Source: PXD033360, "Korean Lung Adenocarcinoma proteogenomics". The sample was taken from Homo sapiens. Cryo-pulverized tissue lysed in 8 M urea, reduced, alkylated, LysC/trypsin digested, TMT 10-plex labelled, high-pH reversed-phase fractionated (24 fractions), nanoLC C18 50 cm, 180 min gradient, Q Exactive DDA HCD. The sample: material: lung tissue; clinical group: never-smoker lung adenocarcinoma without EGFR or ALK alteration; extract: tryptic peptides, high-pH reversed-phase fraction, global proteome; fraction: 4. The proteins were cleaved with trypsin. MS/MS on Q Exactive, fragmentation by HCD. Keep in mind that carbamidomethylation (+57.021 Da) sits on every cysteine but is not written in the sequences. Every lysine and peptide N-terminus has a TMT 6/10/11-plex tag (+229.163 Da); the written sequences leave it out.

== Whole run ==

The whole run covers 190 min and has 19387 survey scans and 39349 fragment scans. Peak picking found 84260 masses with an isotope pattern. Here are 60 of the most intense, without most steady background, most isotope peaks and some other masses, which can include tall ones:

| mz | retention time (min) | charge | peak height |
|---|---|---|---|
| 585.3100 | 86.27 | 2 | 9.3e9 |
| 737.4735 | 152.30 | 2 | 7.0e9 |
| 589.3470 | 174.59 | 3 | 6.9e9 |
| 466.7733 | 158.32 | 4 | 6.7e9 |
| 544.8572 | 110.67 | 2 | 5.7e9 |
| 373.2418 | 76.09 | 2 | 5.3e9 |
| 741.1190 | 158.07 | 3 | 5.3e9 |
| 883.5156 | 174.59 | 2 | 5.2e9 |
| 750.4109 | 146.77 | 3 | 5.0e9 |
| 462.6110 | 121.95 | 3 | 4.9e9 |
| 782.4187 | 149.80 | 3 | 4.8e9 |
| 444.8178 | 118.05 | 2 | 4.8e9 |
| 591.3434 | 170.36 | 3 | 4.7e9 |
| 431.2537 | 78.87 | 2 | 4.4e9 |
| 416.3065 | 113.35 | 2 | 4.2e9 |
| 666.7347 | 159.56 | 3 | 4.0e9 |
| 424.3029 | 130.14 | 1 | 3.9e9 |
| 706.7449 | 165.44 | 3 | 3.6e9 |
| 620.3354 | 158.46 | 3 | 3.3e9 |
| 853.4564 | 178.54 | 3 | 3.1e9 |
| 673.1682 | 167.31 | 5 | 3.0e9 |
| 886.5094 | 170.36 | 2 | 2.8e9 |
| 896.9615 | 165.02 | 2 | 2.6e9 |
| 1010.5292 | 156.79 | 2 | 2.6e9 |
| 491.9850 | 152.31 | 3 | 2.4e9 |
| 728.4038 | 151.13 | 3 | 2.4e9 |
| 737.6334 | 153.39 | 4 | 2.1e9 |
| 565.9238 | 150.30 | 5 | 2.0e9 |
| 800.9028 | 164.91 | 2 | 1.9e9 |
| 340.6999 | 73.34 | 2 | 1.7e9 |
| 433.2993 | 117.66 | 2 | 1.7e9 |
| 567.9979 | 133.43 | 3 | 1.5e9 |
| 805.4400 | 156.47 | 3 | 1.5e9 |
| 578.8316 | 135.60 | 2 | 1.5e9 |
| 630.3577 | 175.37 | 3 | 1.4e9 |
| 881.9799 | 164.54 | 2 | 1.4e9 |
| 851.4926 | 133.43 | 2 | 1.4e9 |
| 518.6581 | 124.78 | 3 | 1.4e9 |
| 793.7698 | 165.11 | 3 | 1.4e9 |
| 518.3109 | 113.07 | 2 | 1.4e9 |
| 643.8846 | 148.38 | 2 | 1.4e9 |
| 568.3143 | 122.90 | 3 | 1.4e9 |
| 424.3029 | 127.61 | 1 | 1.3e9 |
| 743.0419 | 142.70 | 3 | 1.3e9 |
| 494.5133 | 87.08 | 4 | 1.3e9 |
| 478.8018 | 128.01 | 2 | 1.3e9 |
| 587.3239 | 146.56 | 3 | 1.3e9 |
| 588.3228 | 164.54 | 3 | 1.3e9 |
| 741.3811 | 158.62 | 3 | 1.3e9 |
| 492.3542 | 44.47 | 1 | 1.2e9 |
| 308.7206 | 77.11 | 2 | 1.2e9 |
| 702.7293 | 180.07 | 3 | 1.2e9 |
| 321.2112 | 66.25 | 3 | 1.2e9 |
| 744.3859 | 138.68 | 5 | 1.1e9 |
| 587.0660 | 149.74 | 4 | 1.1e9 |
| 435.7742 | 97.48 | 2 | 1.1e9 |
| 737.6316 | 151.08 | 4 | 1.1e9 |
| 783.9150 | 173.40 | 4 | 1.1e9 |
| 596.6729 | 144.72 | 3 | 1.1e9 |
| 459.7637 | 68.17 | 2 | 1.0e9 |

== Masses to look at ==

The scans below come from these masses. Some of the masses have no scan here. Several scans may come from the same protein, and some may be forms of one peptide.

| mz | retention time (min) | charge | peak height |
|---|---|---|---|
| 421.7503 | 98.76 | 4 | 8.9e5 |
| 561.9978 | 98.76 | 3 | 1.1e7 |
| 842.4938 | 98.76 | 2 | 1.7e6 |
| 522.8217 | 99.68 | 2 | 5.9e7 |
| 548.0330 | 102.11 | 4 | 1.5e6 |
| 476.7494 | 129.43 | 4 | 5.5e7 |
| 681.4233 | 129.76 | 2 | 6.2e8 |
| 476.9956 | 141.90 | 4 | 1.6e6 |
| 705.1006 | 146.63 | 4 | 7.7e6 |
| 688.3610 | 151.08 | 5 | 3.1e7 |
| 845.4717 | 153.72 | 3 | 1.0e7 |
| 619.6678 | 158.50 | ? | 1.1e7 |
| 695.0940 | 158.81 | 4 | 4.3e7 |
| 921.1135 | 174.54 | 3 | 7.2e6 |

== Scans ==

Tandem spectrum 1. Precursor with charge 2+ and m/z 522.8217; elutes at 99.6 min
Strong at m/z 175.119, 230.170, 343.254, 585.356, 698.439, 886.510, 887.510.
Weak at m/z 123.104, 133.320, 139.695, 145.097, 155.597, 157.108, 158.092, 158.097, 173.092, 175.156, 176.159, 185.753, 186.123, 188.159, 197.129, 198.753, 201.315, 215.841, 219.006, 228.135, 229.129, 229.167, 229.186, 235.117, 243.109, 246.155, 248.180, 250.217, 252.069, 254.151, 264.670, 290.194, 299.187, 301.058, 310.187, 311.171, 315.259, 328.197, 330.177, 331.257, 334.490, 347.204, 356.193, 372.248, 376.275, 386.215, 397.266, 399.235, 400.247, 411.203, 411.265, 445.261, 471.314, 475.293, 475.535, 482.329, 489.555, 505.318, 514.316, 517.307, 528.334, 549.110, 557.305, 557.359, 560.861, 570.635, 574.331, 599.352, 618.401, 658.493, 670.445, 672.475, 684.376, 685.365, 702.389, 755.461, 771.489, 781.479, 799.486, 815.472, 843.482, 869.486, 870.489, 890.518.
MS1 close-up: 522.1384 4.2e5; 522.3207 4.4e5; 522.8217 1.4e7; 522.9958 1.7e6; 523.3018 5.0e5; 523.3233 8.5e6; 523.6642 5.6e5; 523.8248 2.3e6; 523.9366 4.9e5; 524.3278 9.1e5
Marked peaks:
| m/z | ion |
|---|---|
| 175.119 | y1 |
| 246.155 | y2 |
| 347.204 | y3 |
| 517.307 | y5 |
| 574.331 | y6 |
| 702.389 | y7 |
| 343.254 | b1 |
| 471.314 | b2 |
| 528.334 | b3 |
| 585.356 | b4 |
| 698.439 | b5 |
| 799.486 | b6 |
| 157.108 | y1-18 |
| 158.092 | y1-17 |
| 229.129 | y2-17 |
| 330.177 | y3-17 |
| 557.305 | y6-17 |
| 684.376 | y7-18 |
| 685.365 | y7-17 |
| 781.479 | b6-18 |
| 315.259 | a1 |
| 557.359 | a4 |
| 670.445 | a5 |
| 771.489 | a6 |
| 145.097 | int(TA-28) |
| 173.092 | int(TA) |
| 228.135 | int(GGL) |
| 243.109 | int(QGG) |
| 356.193 | int(QGGL) |
| 230.170 | whole tag |
Candidates, best first:
* LQGGLTAR | 99%

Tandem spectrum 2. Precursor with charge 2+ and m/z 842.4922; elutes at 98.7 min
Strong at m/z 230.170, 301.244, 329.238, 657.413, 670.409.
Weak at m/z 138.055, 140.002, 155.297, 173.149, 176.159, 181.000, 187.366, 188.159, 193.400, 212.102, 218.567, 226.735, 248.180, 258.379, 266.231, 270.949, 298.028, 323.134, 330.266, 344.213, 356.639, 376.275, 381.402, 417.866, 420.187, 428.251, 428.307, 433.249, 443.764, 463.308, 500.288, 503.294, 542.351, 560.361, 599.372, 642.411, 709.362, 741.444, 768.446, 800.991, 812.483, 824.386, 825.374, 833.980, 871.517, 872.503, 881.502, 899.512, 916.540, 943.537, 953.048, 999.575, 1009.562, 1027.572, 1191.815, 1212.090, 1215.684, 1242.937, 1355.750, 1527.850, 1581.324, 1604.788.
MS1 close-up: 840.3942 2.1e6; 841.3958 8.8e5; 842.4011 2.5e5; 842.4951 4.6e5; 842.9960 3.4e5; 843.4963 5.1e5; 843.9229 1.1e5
Marked peaks:
| m/z | ion |
|---|---|
| 376.275 | y1 |
| 463.308 | y2 |
| 560.361 | y3 |
| 657.413 | y4 |
| 872.503 | y6 |
| 943.537 | y7 |
| 1355.750 | y12 |
| 329.238 | b1 |
| 428.307 | b2 |
| 542.351 | b3 |
| 599.372 | b4 |
| 670.409 | b5 |
| 741.444 | b6 |
| 812.483 | b7 |
| 899.512 | b8 |
| 1027.572 | b9 |
| 768.446 | y5-17 |
| 881.502 | b8-18 |
| 1009.562 | b9-18 |
| 301.244 | a1 |
| 642.411 | a5 |
| 871.517 | a8 |
| 999.575 | a9 |
| 833.980 | precursor-17^2 |
| 230.170 | whole tag |
Candidates, best first:
* VVNGAAASQPPSK | 99%

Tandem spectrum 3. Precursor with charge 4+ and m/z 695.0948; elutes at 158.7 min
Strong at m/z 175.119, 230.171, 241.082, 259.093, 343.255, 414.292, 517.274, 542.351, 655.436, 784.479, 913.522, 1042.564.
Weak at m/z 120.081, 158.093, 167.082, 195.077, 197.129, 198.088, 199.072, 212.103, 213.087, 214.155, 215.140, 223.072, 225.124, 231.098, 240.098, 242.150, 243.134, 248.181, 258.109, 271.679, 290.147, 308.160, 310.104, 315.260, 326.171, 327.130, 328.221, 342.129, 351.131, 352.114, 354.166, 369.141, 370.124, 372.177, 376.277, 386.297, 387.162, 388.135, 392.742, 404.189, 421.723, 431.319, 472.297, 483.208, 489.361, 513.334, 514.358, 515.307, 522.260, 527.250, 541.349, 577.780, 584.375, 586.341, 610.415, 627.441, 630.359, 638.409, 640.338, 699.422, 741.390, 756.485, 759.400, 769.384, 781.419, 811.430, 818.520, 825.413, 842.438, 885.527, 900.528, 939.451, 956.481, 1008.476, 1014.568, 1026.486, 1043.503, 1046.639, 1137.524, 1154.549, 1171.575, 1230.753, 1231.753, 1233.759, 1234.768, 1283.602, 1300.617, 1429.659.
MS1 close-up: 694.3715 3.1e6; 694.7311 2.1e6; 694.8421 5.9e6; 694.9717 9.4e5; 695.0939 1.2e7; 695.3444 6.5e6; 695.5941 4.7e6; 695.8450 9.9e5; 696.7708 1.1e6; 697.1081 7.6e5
Marked peaks:
| m/z | ion |
|---|---|
| 175.119 | y1 |
| 290.147 | y2 |
| 404.189 | y3 |
| 517.274 | y4 |
| 630.359 | y5 |
| 759.400 | y6 |
| 343.255 | b1 |
| 414.292 | b2 |
| 542.351 | b3 |
| 655.436 | b4 |
| 784.479 | b5 |
| 913.522 | b6 |
| 1042.564 | b7 |
| 158.093 | y1-17 |
| 387.162 | y3-17 |
| 741.390 | y6-18 |
| 842.438 | y7-64 |
| 956.481 | y8-64 |
| 1171.575 | y10-64 |
| 1300.617 | y11-64 |
| 1429.659 | y12-64 |
| 638.409 | b4-17 |
| 315.260 | a1 |
| 386.297 | a2 |
| 514.358 | a3 |
| 627.441 | a4 |
| 756.485 | a5 |
| 885.527 | a6 |
| 1014.568 | a7 |
| 214.155 | int(QL-28) |
| 215.140 | int(LE-28) |
| 225.124 | int(LE-18) |
| 231.098 | int(EE-28) |
| 240.098 | int(EQ-18) |
| 241.082 | int(EE-18) |
| 242.150 | int(QL) |
| 243.134 | int(LE) |
| 258.109 | int(EQ) |
| 259.093 | int(EE) |
| 354.166 | int(LEE-18) |
| 370.124 | int(EEE-18) |
| 372.177 | int(LEE) |
| 388.135 | int(EEE) |
| 230.171 | whole tag |
Candidates, best first:
* IAQLEEELEEEQSNM[+15.9949]ELLNDR | 90%

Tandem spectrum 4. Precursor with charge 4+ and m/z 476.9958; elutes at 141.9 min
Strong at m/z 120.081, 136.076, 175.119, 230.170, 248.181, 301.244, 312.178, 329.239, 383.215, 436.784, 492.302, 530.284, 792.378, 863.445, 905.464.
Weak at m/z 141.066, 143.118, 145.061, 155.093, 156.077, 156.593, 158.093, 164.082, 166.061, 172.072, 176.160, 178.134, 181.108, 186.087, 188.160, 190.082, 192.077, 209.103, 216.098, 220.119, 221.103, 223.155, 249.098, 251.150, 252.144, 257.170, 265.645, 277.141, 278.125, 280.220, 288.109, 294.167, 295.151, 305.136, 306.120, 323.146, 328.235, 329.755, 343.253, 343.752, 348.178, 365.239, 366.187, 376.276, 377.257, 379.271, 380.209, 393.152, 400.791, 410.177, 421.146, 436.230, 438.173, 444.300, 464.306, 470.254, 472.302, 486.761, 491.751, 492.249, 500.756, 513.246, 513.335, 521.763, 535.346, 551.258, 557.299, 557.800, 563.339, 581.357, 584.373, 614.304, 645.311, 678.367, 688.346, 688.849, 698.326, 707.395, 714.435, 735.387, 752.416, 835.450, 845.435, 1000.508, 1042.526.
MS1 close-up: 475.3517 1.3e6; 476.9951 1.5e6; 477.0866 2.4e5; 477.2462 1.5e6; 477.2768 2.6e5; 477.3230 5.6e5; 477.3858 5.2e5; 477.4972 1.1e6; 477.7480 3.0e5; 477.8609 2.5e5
Marked peaks:
| m/z | ion |
|---|---|
| 175.119 | y1 |
| 312.178 | y2 |
| 156.593 | y2^2 |
| 383.215 | y3 |
| 530.284 | y4 |
| 265.645 | y4^2 |
| 645.311 | y5 |
| 792.378 | y6 |
| 905.464 | y7 |
| 1042.526 | y8 |
| 521.763 | y8^2 |
| 348.178 | y8^3 |
| 614.304 | y10^2 |
| 329.239 | b1 |
| 492.302 | b2 |
| 563.339 | b3 |
| 678.367 | b4 |
| 735.387 | b5 |
| 863.445 | b6 |
| 1000.508 | b7 |
| 500.756 | b7^2 |
| 557.299 | b8^2 |
| 688.346 | b10^2 |
| 158.093 | y1-17 |
| 294.167 | y2-18 |
| 295.151 | y2-17 |
| 366.187 | y3-17 |
| 698.326 | y12-18^2 |
| 845.435 | b6-18 |
| 491.751 | b7-18^2 |
| 301.244 | a1 |
| 464.306 | a2 |
| 535.346 | a3 |
| 707.395 | a5 |
| 835.450 | a6 |
| 181.108 | int(AH-28) |
| 186.087 | int(GQ) |
| 209.103 | int(AH) |
| 223.155 | int(HL-28) |
| 251.150 | int(HL) |
| 323.146 | int(GQH) |
| 436.230 | int(GQHL) |
| 438.173 | int(N[+0.9840]GQH) |
| 513.246 | int(HLFD) |
| 120.081 | F immonium |
| 136.076 | Y immonium |
| 230.170 | whole tag |
| 688.849 | b10^2 iso1 |
Candidates, best first:
* VYAN[+0.9840]GQHLFDFAHR | 99%

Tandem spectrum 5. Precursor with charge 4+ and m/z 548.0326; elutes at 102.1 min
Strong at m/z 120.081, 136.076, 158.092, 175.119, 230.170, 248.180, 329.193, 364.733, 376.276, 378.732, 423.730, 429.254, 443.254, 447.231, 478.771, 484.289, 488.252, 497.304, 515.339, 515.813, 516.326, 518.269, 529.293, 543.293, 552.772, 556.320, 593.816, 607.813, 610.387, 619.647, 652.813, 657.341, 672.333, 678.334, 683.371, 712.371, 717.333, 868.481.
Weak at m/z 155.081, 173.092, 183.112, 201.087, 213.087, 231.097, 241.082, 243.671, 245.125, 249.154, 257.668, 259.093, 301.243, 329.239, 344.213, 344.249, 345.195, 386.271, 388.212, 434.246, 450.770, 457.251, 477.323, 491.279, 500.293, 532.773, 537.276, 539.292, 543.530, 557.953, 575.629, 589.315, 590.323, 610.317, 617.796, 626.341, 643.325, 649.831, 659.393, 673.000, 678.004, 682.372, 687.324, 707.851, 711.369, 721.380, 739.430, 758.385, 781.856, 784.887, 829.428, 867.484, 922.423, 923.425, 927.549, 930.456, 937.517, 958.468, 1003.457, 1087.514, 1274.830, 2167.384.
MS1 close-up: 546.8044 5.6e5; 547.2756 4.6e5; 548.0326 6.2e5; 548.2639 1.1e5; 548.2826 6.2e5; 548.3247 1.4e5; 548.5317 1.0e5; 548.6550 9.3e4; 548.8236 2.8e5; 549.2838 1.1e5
Marked peaks:
| m/z | ion |
|---|---|
| 175.119 | y1 |
| 447.231 | y4 |
| 518.269 | y5 |
| 388.212 | y7^2 |
| 423.730 | y8^2 |
| 488.252 | y9^2 |
| 552.772 | y10^2 |
| 652.813 | y12^2 |
| 717.333 | y13^2 |
| 781.856 | y14^2 |
| 386.271 | b1 |
| 257.668 | b2^2 |
| 378.732 | b4^2 |
| 443.254 | b5^2 |
| 478.771 | b6^2 |
| 543.293 | b7^2 |
| 607.813 | b8^2 |
| 672.333 | b9^2 |
| 707.851 | b10^2 |
| 758.385 | b11^2 |
| 557.953 | b12^3 |
| 619.647 | b14^3 |
| 643.325 | b15^3 |
| 158.092 | y1-17 |
| 245.125 | y2-17 |
| 657.341 | y6-17 |
| 829.428 | y8-17 |
| 958.468 | y9-17 |
| 1087.514 | y10-17 |
| 497.304 | b2-17 |
| 249.154 | b2-17^2 |
| 610.387 | b3-17 |
| 739.430 | b4-17 |
| 867.484 | b5-18 |
| 434.246 | b5-18^2 |
| 543.530 | precursor-18^4 |
| 155.081 | int(AT-18) |
| 173.092 | int(AT) |
| 201.087 | int(EA) |
| 231.097 | int(EE-28) |
| 241.082 | int(EE-18) |
| 259.093 | int(EE) |
| 329.193 | int(ATR) |
| 230.170 | whole tag |
Candidates, best first:
* RQLEEAEEEATRANASR | 99%

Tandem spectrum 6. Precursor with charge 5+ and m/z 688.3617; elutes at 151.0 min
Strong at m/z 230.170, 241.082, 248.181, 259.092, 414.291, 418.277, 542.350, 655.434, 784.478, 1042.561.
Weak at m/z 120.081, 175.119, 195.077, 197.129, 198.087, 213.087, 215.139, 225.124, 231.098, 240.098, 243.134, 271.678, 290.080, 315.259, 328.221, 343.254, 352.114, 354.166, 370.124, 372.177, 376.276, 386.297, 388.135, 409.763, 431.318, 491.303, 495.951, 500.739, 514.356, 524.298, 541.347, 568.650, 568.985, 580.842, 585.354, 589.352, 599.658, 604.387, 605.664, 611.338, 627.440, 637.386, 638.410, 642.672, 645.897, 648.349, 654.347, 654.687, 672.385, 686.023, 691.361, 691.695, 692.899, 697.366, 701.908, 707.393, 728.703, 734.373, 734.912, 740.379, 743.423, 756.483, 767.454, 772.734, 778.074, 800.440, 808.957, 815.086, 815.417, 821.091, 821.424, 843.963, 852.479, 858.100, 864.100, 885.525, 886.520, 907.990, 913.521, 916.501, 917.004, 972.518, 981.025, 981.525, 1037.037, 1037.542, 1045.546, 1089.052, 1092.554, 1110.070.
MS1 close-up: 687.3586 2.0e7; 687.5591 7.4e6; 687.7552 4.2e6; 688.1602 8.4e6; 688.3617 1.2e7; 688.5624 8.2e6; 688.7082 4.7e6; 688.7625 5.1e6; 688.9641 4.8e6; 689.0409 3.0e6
Relative to scan 3, this peptide measures about 660.42 Da heavier. Recurring here: scan 3's b1, b2, b3, b4, b5, b6 and b7.
Marked peaks:
| m/z | ion |
|---|---|
| 376.276 | y1 |
| 418.277 | y4^2 |
| 589.352 | y7^2 |
| 645.897 | y8^2 |
| 343.254 | b1 |
| 414.291 | b2 |
| 542.350 | b3 |
| 655.434 | b4 |
| 784.478 | b5 |
| 913.521 | b6 |
| 1042.561 | b7 |
| 409.763 | y4-17^2 |
| 524.298 | y6-17^2 |
| 580.842 | y7-17^2 |
| 637.386 | y8-17^2 |
| 701.908 | y9-17^2 |
| 638.410 | b4-17 |
| 767.454 | b5-17 |
| 315.259 | a1 |
| 386.297 | a2 |
| 514.356 | a3 |
| 627.440 | a4 |
| 756.483 | a5 |
| 885.525 | a6 |
| 354.166 | int(LEE-18) |
| 370.124 | int(EEE-18) |
| 372.177 | int(LEE) |
| 388.135 | int(EEE) |
| 120.081 | F immonium |
| 230.170 | whole tag |
Candidates, best first:
* IAQLEEELEEEQSNM[+15.9949]ELLNDRFRK | 90%

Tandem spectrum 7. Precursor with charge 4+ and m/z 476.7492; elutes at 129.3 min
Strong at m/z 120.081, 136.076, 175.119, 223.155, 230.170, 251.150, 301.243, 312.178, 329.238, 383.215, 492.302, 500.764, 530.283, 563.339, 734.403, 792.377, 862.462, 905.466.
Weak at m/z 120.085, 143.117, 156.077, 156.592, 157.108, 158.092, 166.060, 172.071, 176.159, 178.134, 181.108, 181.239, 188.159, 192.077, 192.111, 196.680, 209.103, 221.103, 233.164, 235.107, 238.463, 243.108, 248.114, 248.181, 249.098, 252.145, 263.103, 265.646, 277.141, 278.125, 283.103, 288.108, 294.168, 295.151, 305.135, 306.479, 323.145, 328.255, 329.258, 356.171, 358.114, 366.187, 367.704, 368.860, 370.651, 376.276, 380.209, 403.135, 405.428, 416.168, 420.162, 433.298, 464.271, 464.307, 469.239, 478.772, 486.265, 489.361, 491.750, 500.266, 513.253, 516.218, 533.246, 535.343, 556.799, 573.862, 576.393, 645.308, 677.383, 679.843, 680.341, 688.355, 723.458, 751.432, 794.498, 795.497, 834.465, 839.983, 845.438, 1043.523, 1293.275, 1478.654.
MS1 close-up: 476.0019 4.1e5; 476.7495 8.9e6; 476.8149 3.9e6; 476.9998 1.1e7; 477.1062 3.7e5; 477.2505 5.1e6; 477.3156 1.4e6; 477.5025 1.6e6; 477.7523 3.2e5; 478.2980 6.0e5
Relative to scan 4, the neutral mass is about 0.99 Da lighter. Shared peaks include that scan's y2, y2^2, y3, y4, y4^2, y5, y6 and y7. Moved by the same mass, divided by the ion's charge: scan 4's b4 to 677.383, b5 to 734.403, b6 to 862.462, b7^2 to 500.266.
Marked peaks:
| m/z | ion |
|---|---|
| 175.119 | y1 |
| 312.178 | y2 |
| 156.592 | y2^2 |
| 383.215 | y3 |
| 192.111 | y3^2 |
| 530.283 | y4 |
| 265.646 | y4^2 |
| 645.308 | y5 |
| 792.377 | y6 |
| 905.466 | y7 |
| 329.238 | b1 |
| 492.302 | b2 |
| 563.339 | b3 |
| 677.383 | b4 |
| 734.403 | b5 |
| 862.462 | b6 |
| 500.266 | b7^2 |
| 157.108 | y1-18 |
| 158.092 | y1-17 |
| 294.168 | y2-18 |
| 295.151 | y2-17 |
| 366.187 | y3-17 |
| 513.253 | y4-17 |
| 845.438 | b6-17 |
| 491.750 | b7-17^2 |
| 301.243 | a1 |
| 464.307 | a2 |
| 535.343 | a3 |
| 834.465 | a6 |
| 172.071 | int(NG) |
| 181.108 | int(AH-28) |
| 209.103 | int(AH) |
| 223.155 | int(HL-28) |
| 235.107 | int(YA) |
| 243.108 | int(ANG) |
| 251.150 | int(HL) |
| 263.103 | int(FD) |
| 323.145 | int(GQH) |
| 356.171 | int(FAH) |
| 120.081 | F immonium |
| 136.076 | Y immonium |
| 230.170 | whole tag |
Candidates, best first:
* VYANGQHLFDFAHR | 99%

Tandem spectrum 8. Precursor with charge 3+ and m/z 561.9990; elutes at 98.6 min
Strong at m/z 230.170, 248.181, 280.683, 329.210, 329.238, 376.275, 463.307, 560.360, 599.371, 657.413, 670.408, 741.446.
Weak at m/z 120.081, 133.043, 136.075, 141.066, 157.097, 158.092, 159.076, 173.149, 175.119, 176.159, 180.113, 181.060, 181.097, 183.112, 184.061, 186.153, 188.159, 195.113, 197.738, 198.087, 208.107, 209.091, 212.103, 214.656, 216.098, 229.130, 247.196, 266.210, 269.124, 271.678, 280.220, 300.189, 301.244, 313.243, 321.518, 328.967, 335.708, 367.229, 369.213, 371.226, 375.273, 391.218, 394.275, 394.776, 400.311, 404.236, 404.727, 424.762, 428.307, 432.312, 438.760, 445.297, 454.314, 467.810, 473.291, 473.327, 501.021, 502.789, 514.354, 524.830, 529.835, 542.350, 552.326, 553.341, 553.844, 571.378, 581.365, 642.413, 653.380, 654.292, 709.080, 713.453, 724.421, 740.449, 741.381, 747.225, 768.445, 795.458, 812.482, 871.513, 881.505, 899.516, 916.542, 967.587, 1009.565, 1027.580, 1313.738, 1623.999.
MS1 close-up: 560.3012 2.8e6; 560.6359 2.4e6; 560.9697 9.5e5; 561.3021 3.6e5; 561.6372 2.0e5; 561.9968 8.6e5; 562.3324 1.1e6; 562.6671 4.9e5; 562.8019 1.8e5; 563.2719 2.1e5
The same neutral mass as scan 2, at another charge and at about the same time. Recurring here: scan 2's b6, b7, b8, b9, y1, y2, y3 and y4.
Marked peaks:
| m/z | ion |
|---|---|
| 376.275 | y1 |
| 463.307 | y2 |
| 560.360 | y3 |
| 280.683 | y3^2 |
| 657.413 | y4 |
| 329.210 | y4^2 |
| 329.238 | b1 |
| 428.307 | b2 |
| 542.350 | b3 |
| 599.371 | b4 |
| 670.408 | b5 |
| 741.446 | b6 |
| 812.482 | b7 |
| 899.516 | b8 |
| 1027.580 | b9 |
| 445.297 | y2-18 |
| 271.678 | y3-18^2 |
| 768.445 | y5-17 |
| 581.365 | b4-18 |
| 653.380 | b5-17 |
| 724.421 | b6-17 |
| 795.458 | b7-17 |
| 881.505 | b8-18 |
| 1009.565 | b9-18 |
| 301.244 | a1 |
| 400.311 | a2 |
| 514.354 | a3 |
| 571.378 | a4 |
| 642.413 | a5 |
| 713.453 | a6 |
| 141.066 | int(AS-18) |
| 159.076 | int(AS) |
| 195.113 | int(PP) |
| 198.087 | int(SQ-18) |
| 216.098 | int(SQ) |
| 230.170 | whole tag |
Candidates, best first:
* VVNGAAASQPPSK | 99%

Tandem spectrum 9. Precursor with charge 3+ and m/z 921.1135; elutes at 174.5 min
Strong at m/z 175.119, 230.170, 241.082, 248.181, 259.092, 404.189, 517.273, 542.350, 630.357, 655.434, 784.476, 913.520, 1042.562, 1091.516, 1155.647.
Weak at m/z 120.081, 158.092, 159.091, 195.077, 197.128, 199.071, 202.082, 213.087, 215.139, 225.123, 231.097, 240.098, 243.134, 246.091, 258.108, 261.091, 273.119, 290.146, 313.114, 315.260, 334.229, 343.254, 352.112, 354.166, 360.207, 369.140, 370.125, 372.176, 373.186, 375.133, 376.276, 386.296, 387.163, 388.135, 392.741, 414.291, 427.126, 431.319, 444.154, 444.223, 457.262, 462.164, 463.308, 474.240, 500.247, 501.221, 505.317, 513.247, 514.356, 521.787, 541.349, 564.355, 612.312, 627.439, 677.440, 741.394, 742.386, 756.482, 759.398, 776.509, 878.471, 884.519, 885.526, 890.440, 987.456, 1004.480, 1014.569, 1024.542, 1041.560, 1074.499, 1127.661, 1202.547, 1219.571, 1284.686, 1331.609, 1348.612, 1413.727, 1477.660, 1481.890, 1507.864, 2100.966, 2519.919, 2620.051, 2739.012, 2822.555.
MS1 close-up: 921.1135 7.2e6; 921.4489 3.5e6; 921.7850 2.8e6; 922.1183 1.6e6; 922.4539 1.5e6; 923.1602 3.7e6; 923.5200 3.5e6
Relative to scan 3, the neutral mass is about 16.03 Da lighter. Recurring here: scan 3's b6, b7, y1, y2, y3, y4, y5 and y6.
Marked peaks:
| m/z | ion |
|---|---|
| 175.119 | y1 |
| 290.146 | y2 |
| 404.189 | y3 |
| 517.273 | y4 |
| 630.357 | y5 |
| 759.398 | y6 |
| 890.440 | y7 |
| 1004.480 | y8 |
| 1091.516 | y9 |
| 1219.571 | y10 |
| 1348.612 | y11 |
| 1477.660 | y12 |
| 343.254 | b1 |
| 414.291 | b2 |
| 542.350 | b3 |
| 655.434 | b4 |
| 784.476 | b5 |
| 913.520 | b6 |
| 1042.562 | b7 |
| 1155.647 | b8 |
| 1284.686 | b9 |
| 1413.727 | b10 |
| 158.092 | y1-17 |
| 273.119 | y2-17 |
| 387.163 | y3-17 |
| 500.247 | y4-17 |
| 741.394 | y6-18 |
| 987.456 | y8-17 |
| 1202.547 | y10-17 |
| 1024.542 | b7-18 |
| 315.260 | a1 |
| 386.296 | a2 |
| 514.356 | a3 |
| 627.439 | a4 |
| 756.482 | a5 |
| 885.526 | a6 |
| 1014.569 | a7 |
| 202.082 | int(SN) |
| 215.139 | int(LE-28) |
| 225.123 | int(LE-18) |
| 231.097 | int(EE-28) |
| 240.098 | int(EQ-18) |
| 241.082 | int(EE-18) |
| 243.134 | int(LE) |
| 246.091 | int(NM) |
| 258.108 | int(EQ) |
| 259.092 | int(EE) |
| 261.091 | int(ME) |
| 354.166 | int(LEE-18) |
| 370.125 | int(EEE-18) |
| 372.176 | int(LEE) |
| 375.133 | int(NME) |
| 388.135 | int(EEE) |
| 462.164 | int(SNME) |
| 501.221 | int(LEEE) |
| 230.170 | whole tag |
Candidates, best first:
* IAQLEEELEEEQSNMELLNDR | 99%

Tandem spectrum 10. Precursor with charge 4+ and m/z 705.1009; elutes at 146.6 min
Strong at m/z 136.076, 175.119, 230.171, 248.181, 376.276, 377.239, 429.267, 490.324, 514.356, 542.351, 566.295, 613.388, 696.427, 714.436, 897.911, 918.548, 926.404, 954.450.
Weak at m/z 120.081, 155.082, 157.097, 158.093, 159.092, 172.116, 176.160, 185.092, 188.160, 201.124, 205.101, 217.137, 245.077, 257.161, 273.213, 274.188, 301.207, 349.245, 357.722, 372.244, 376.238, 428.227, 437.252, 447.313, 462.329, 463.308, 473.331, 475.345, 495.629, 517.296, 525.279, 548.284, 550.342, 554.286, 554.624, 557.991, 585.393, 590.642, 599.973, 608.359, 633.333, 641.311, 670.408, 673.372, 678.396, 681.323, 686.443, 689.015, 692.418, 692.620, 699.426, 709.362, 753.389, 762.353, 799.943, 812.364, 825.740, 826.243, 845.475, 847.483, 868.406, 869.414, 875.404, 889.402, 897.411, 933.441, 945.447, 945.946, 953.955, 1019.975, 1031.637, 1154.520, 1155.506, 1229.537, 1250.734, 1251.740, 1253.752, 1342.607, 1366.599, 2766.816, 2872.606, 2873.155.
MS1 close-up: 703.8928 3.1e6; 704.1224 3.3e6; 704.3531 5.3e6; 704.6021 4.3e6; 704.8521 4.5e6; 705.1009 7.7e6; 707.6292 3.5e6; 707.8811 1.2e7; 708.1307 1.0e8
Marked peaks:
| m/z | ion |
|---|---|
| 175.119 | y1 |
| 274.188 | y2 |
| 437.252 | y3 |
| 566.295 | y4 |
| 681.323 | y5 |
| 812.364 | y6 |
| 926.404 | y7 |
| 1154.520 | y9 |
| 1366.599 | y11 |
| 301.207 | b1 |
| 372.244 | b2 |
| 429.267 | b3 |
| 542.351 | b4 |
| 613.388 | b5 |
| 714.436 | b6 |
| 845.475 | b7 |
| 158.093 | y1-17 |
| 257.161 | y2-17 |
| 548.284 | y4-18 |
| 696.427 | b6-18 |
| 273.213 | a1 |
| 514.356 | a4 |
| 585.393 | a5 |
| 686.443 | a6 |
| 201.124 | int(IS) |
| 245.077 | int(DE) |
| 136.076 | Y immonium |
| 230.171 | whole tag |
Candidates, best first:
* AAGLATMISTM[+15.9949]RPDIDNMDEYVR selected as M+2 | 95%

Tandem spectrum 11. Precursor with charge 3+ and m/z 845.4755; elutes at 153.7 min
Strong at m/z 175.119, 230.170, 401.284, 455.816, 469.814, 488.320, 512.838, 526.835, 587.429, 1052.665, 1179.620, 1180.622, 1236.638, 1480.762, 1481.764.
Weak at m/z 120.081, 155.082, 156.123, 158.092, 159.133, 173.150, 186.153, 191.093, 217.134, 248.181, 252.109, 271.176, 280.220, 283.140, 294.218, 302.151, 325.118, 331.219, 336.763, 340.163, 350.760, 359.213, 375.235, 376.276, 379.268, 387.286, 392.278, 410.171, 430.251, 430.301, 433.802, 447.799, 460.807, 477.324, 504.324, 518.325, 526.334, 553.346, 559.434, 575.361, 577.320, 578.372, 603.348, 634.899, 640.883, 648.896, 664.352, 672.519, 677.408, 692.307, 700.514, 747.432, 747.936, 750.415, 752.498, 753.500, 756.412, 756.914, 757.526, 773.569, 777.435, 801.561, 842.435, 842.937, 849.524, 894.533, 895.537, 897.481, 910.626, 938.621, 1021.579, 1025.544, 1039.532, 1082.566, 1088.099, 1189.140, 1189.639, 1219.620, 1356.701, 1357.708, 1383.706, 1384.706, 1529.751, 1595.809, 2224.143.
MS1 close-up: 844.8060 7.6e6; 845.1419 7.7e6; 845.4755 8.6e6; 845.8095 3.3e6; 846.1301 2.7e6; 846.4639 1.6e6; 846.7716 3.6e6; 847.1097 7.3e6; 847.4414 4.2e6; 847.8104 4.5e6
Marked peaks:
| m/z | ion |
|---|---|
| 175.119 | y1 |
| 375.235 | y3 |
| 488.320 | y4 |
| 603.348 | y5 |
| 750.415 | y6 |
| 897.481 | y7 |
| 1025.544 | y8 |
| 1082.566 | y9 |
| 1179.620 | y10 |
| 1236.638 | y11 |
| 1383.706 | y12 |
| 1480.762 | y13 |
| 587.429 | b1 |
| 294.218 | b1^2 |
| 700.514 | b2 |
| 350.760 | b2^2 |
| 801.561 | b3 |
| 401.284 | b3^2 |
| 938.621 | b4 |
| 469.814 | b4^2 |
| 1052.665 | b5 |
| 526.835 | b5^2 |
| 575.361 | b6^2 |
| 648.896 | b7^2 |
| 677.408 | b8^2 |
| 158.092 | y1-17 |
| 271.176 | y2-17 |
| 1219.620 | y11-17 |
| 392.278 | b3-18^2 |
| 460.807 | b4-18^2 |
| 518.325 | b5-17^2 |
| 559.434 | a1 |
| 672.519 | a2 |
| 773.569 | a3 |
| 910.626 | a4 |
| 155.082 | int(GP) |
| 252.109 | int(HN) |
| 283.140 | int(PGQ) |
| 302.151 | int(PFG) |
| 340.163 | int(GPGQ) |
| 410.171 | int(FFD) |
| 692.307 | int(PGQFFD) |
| 120.081 | F immonium |
| 230.170 | whole tag |
| 1180.622 | y10 iso1 |
| 1384.706 | y12 iso1 |
| 1481.764 | y13 iso1 |
Candidates, best first:
* KITHNPFGPGQFFDLSIR selected as M+2 | 99%

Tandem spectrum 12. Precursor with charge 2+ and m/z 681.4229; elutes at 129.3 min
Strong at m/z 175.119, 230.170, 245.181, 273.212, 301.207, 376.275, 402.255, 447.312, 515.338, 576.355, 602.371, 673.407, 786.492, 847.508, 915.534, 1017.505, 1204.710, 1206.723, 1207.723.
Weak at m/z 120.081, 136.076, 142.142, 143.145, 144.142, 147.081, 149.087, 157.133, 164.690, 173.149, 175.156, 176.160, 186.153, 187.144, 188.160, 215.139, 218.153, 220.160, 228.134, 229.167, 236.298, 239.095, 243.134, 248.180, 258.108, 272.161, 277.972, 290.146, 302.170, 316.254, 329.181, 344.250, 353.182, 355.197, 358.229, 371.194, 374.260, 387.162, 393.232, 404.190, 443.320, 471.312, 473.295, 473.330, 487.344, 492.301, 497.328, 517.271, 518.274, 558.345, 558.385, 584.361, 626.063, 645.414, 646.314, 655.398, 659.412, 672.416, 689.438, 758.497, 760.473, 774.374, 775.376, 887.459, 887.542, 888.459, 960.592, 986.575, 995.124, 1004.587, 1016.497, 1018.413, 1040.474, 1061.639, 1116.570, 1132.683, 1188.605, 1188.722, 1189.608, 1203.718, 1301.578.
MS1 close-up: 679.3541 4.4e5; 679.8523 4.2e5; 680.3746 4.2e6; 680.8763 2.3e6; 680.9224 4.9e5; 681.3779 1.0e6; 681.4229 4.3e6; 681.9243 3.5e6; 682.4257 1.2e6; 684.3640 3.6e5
Marked peaks:
| m/z | ion |
|---|---|
| 376.275 | y1 |
| 447.312 | y2 |
| 576.355 | y3 |
| 689.438 | y4 |
| 760.473 | y5 |
| 847.508 | y6 |
| 960.592 | y7 |
| 1061.639 | y8 |
| 301.207 | b1 |
| 402.255 | b2 |
| 515.338 | b3 |
| 602.371 | b4 |
| 673.407 | b5 |
| 786.492 | b6 |
| 915.534 | b7 |
| 986.575 | b8 |
| 558.345 | y3-18 |
| 497.328 | b3-18 |
| 584.361 | b4-18 |
| 655.398 | b5-18 |
| 273.212 | a1 |
| 374.260 | a2 |
| 487.344 | a3 |
| 645.414 | a5 |
| 758.497 | a6 |
| 887.542 | a7 |
| 672.416 | precursor-18^2 |
| 187.144 | int(TI-28) |
| 215.139 | int(TI) |
| 243.134 | int(LE) |
| 272.161 | int(ISA) |
| 302.170 | int(TIS) |
| 230.170 | whole tag |
Candidates, best first:
* ATISALEAK | 99%

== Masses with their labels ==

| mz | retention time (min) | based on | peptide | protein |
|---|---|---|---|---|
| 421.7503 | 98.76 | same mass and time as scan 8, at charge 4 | VVNGAAASQPPSK | SF3B1 |
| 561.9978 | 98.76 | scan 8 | VVNGAAASQPPSK | SF3B1 |
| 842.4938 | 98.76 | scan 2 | VVNGAAASQPPSK | SF3B1 |
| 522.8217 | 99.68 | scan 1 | LQGGLTAR | LGALS4 |
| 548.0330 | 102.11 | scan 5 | RQLEEAEEEATRANASR | MYH10 |
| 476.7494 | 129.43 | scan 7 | VYANGQHLFDFAHR | LGALS4 |
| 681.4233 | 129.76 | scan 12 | ATISALEAK | MYH10 |
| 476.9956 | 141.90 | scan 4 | VYAN[+0.9840]GQHLFDFAHR | LGALS4 |
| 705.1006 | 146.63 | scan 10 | AAGLATMISTM[+15.9949]RPDIDNMDEYVR selected as M+2 | SF3B1 |
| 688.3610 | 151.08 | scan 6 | IAQLEEELEEEQSNM[+15.9949]ELLNDRFRK | MYH10 |
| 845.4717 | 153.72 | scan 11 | KITHNPFGPGQFFDLSIR selected as M+2 | LGALS4 |
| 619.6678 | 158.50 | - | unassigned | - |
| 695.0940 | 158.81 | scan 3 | IAQLEEELEEEQSNM[+15.9949]ELLNDR | MYH10 |
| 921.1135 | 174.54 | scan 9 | IAQLEEELEEEQSNMELLNDR | MYH10 |

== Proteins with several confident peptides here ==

- Scans 1, 4, 7 and 11: 3 peptides of Galectin-4 (LGALS4, P56470). These scans cover residues 198-205, 262-279 and 287-300 of its 323 residues.
- Scans 2, 8 and 10: 2 peptides of Splicing factor 3B subunit 1 (SF3B1, O75533). These scans cover residues 183-195 and 603-625 of its 1304 residues.
- Scans 3, 5, 6, 9 and 12: 4 peptides of Myosin-10 (MYH10, P35580). These scans cover residues 1738-1761, 1814-1822 and 1884-1900 of its 1976 residues.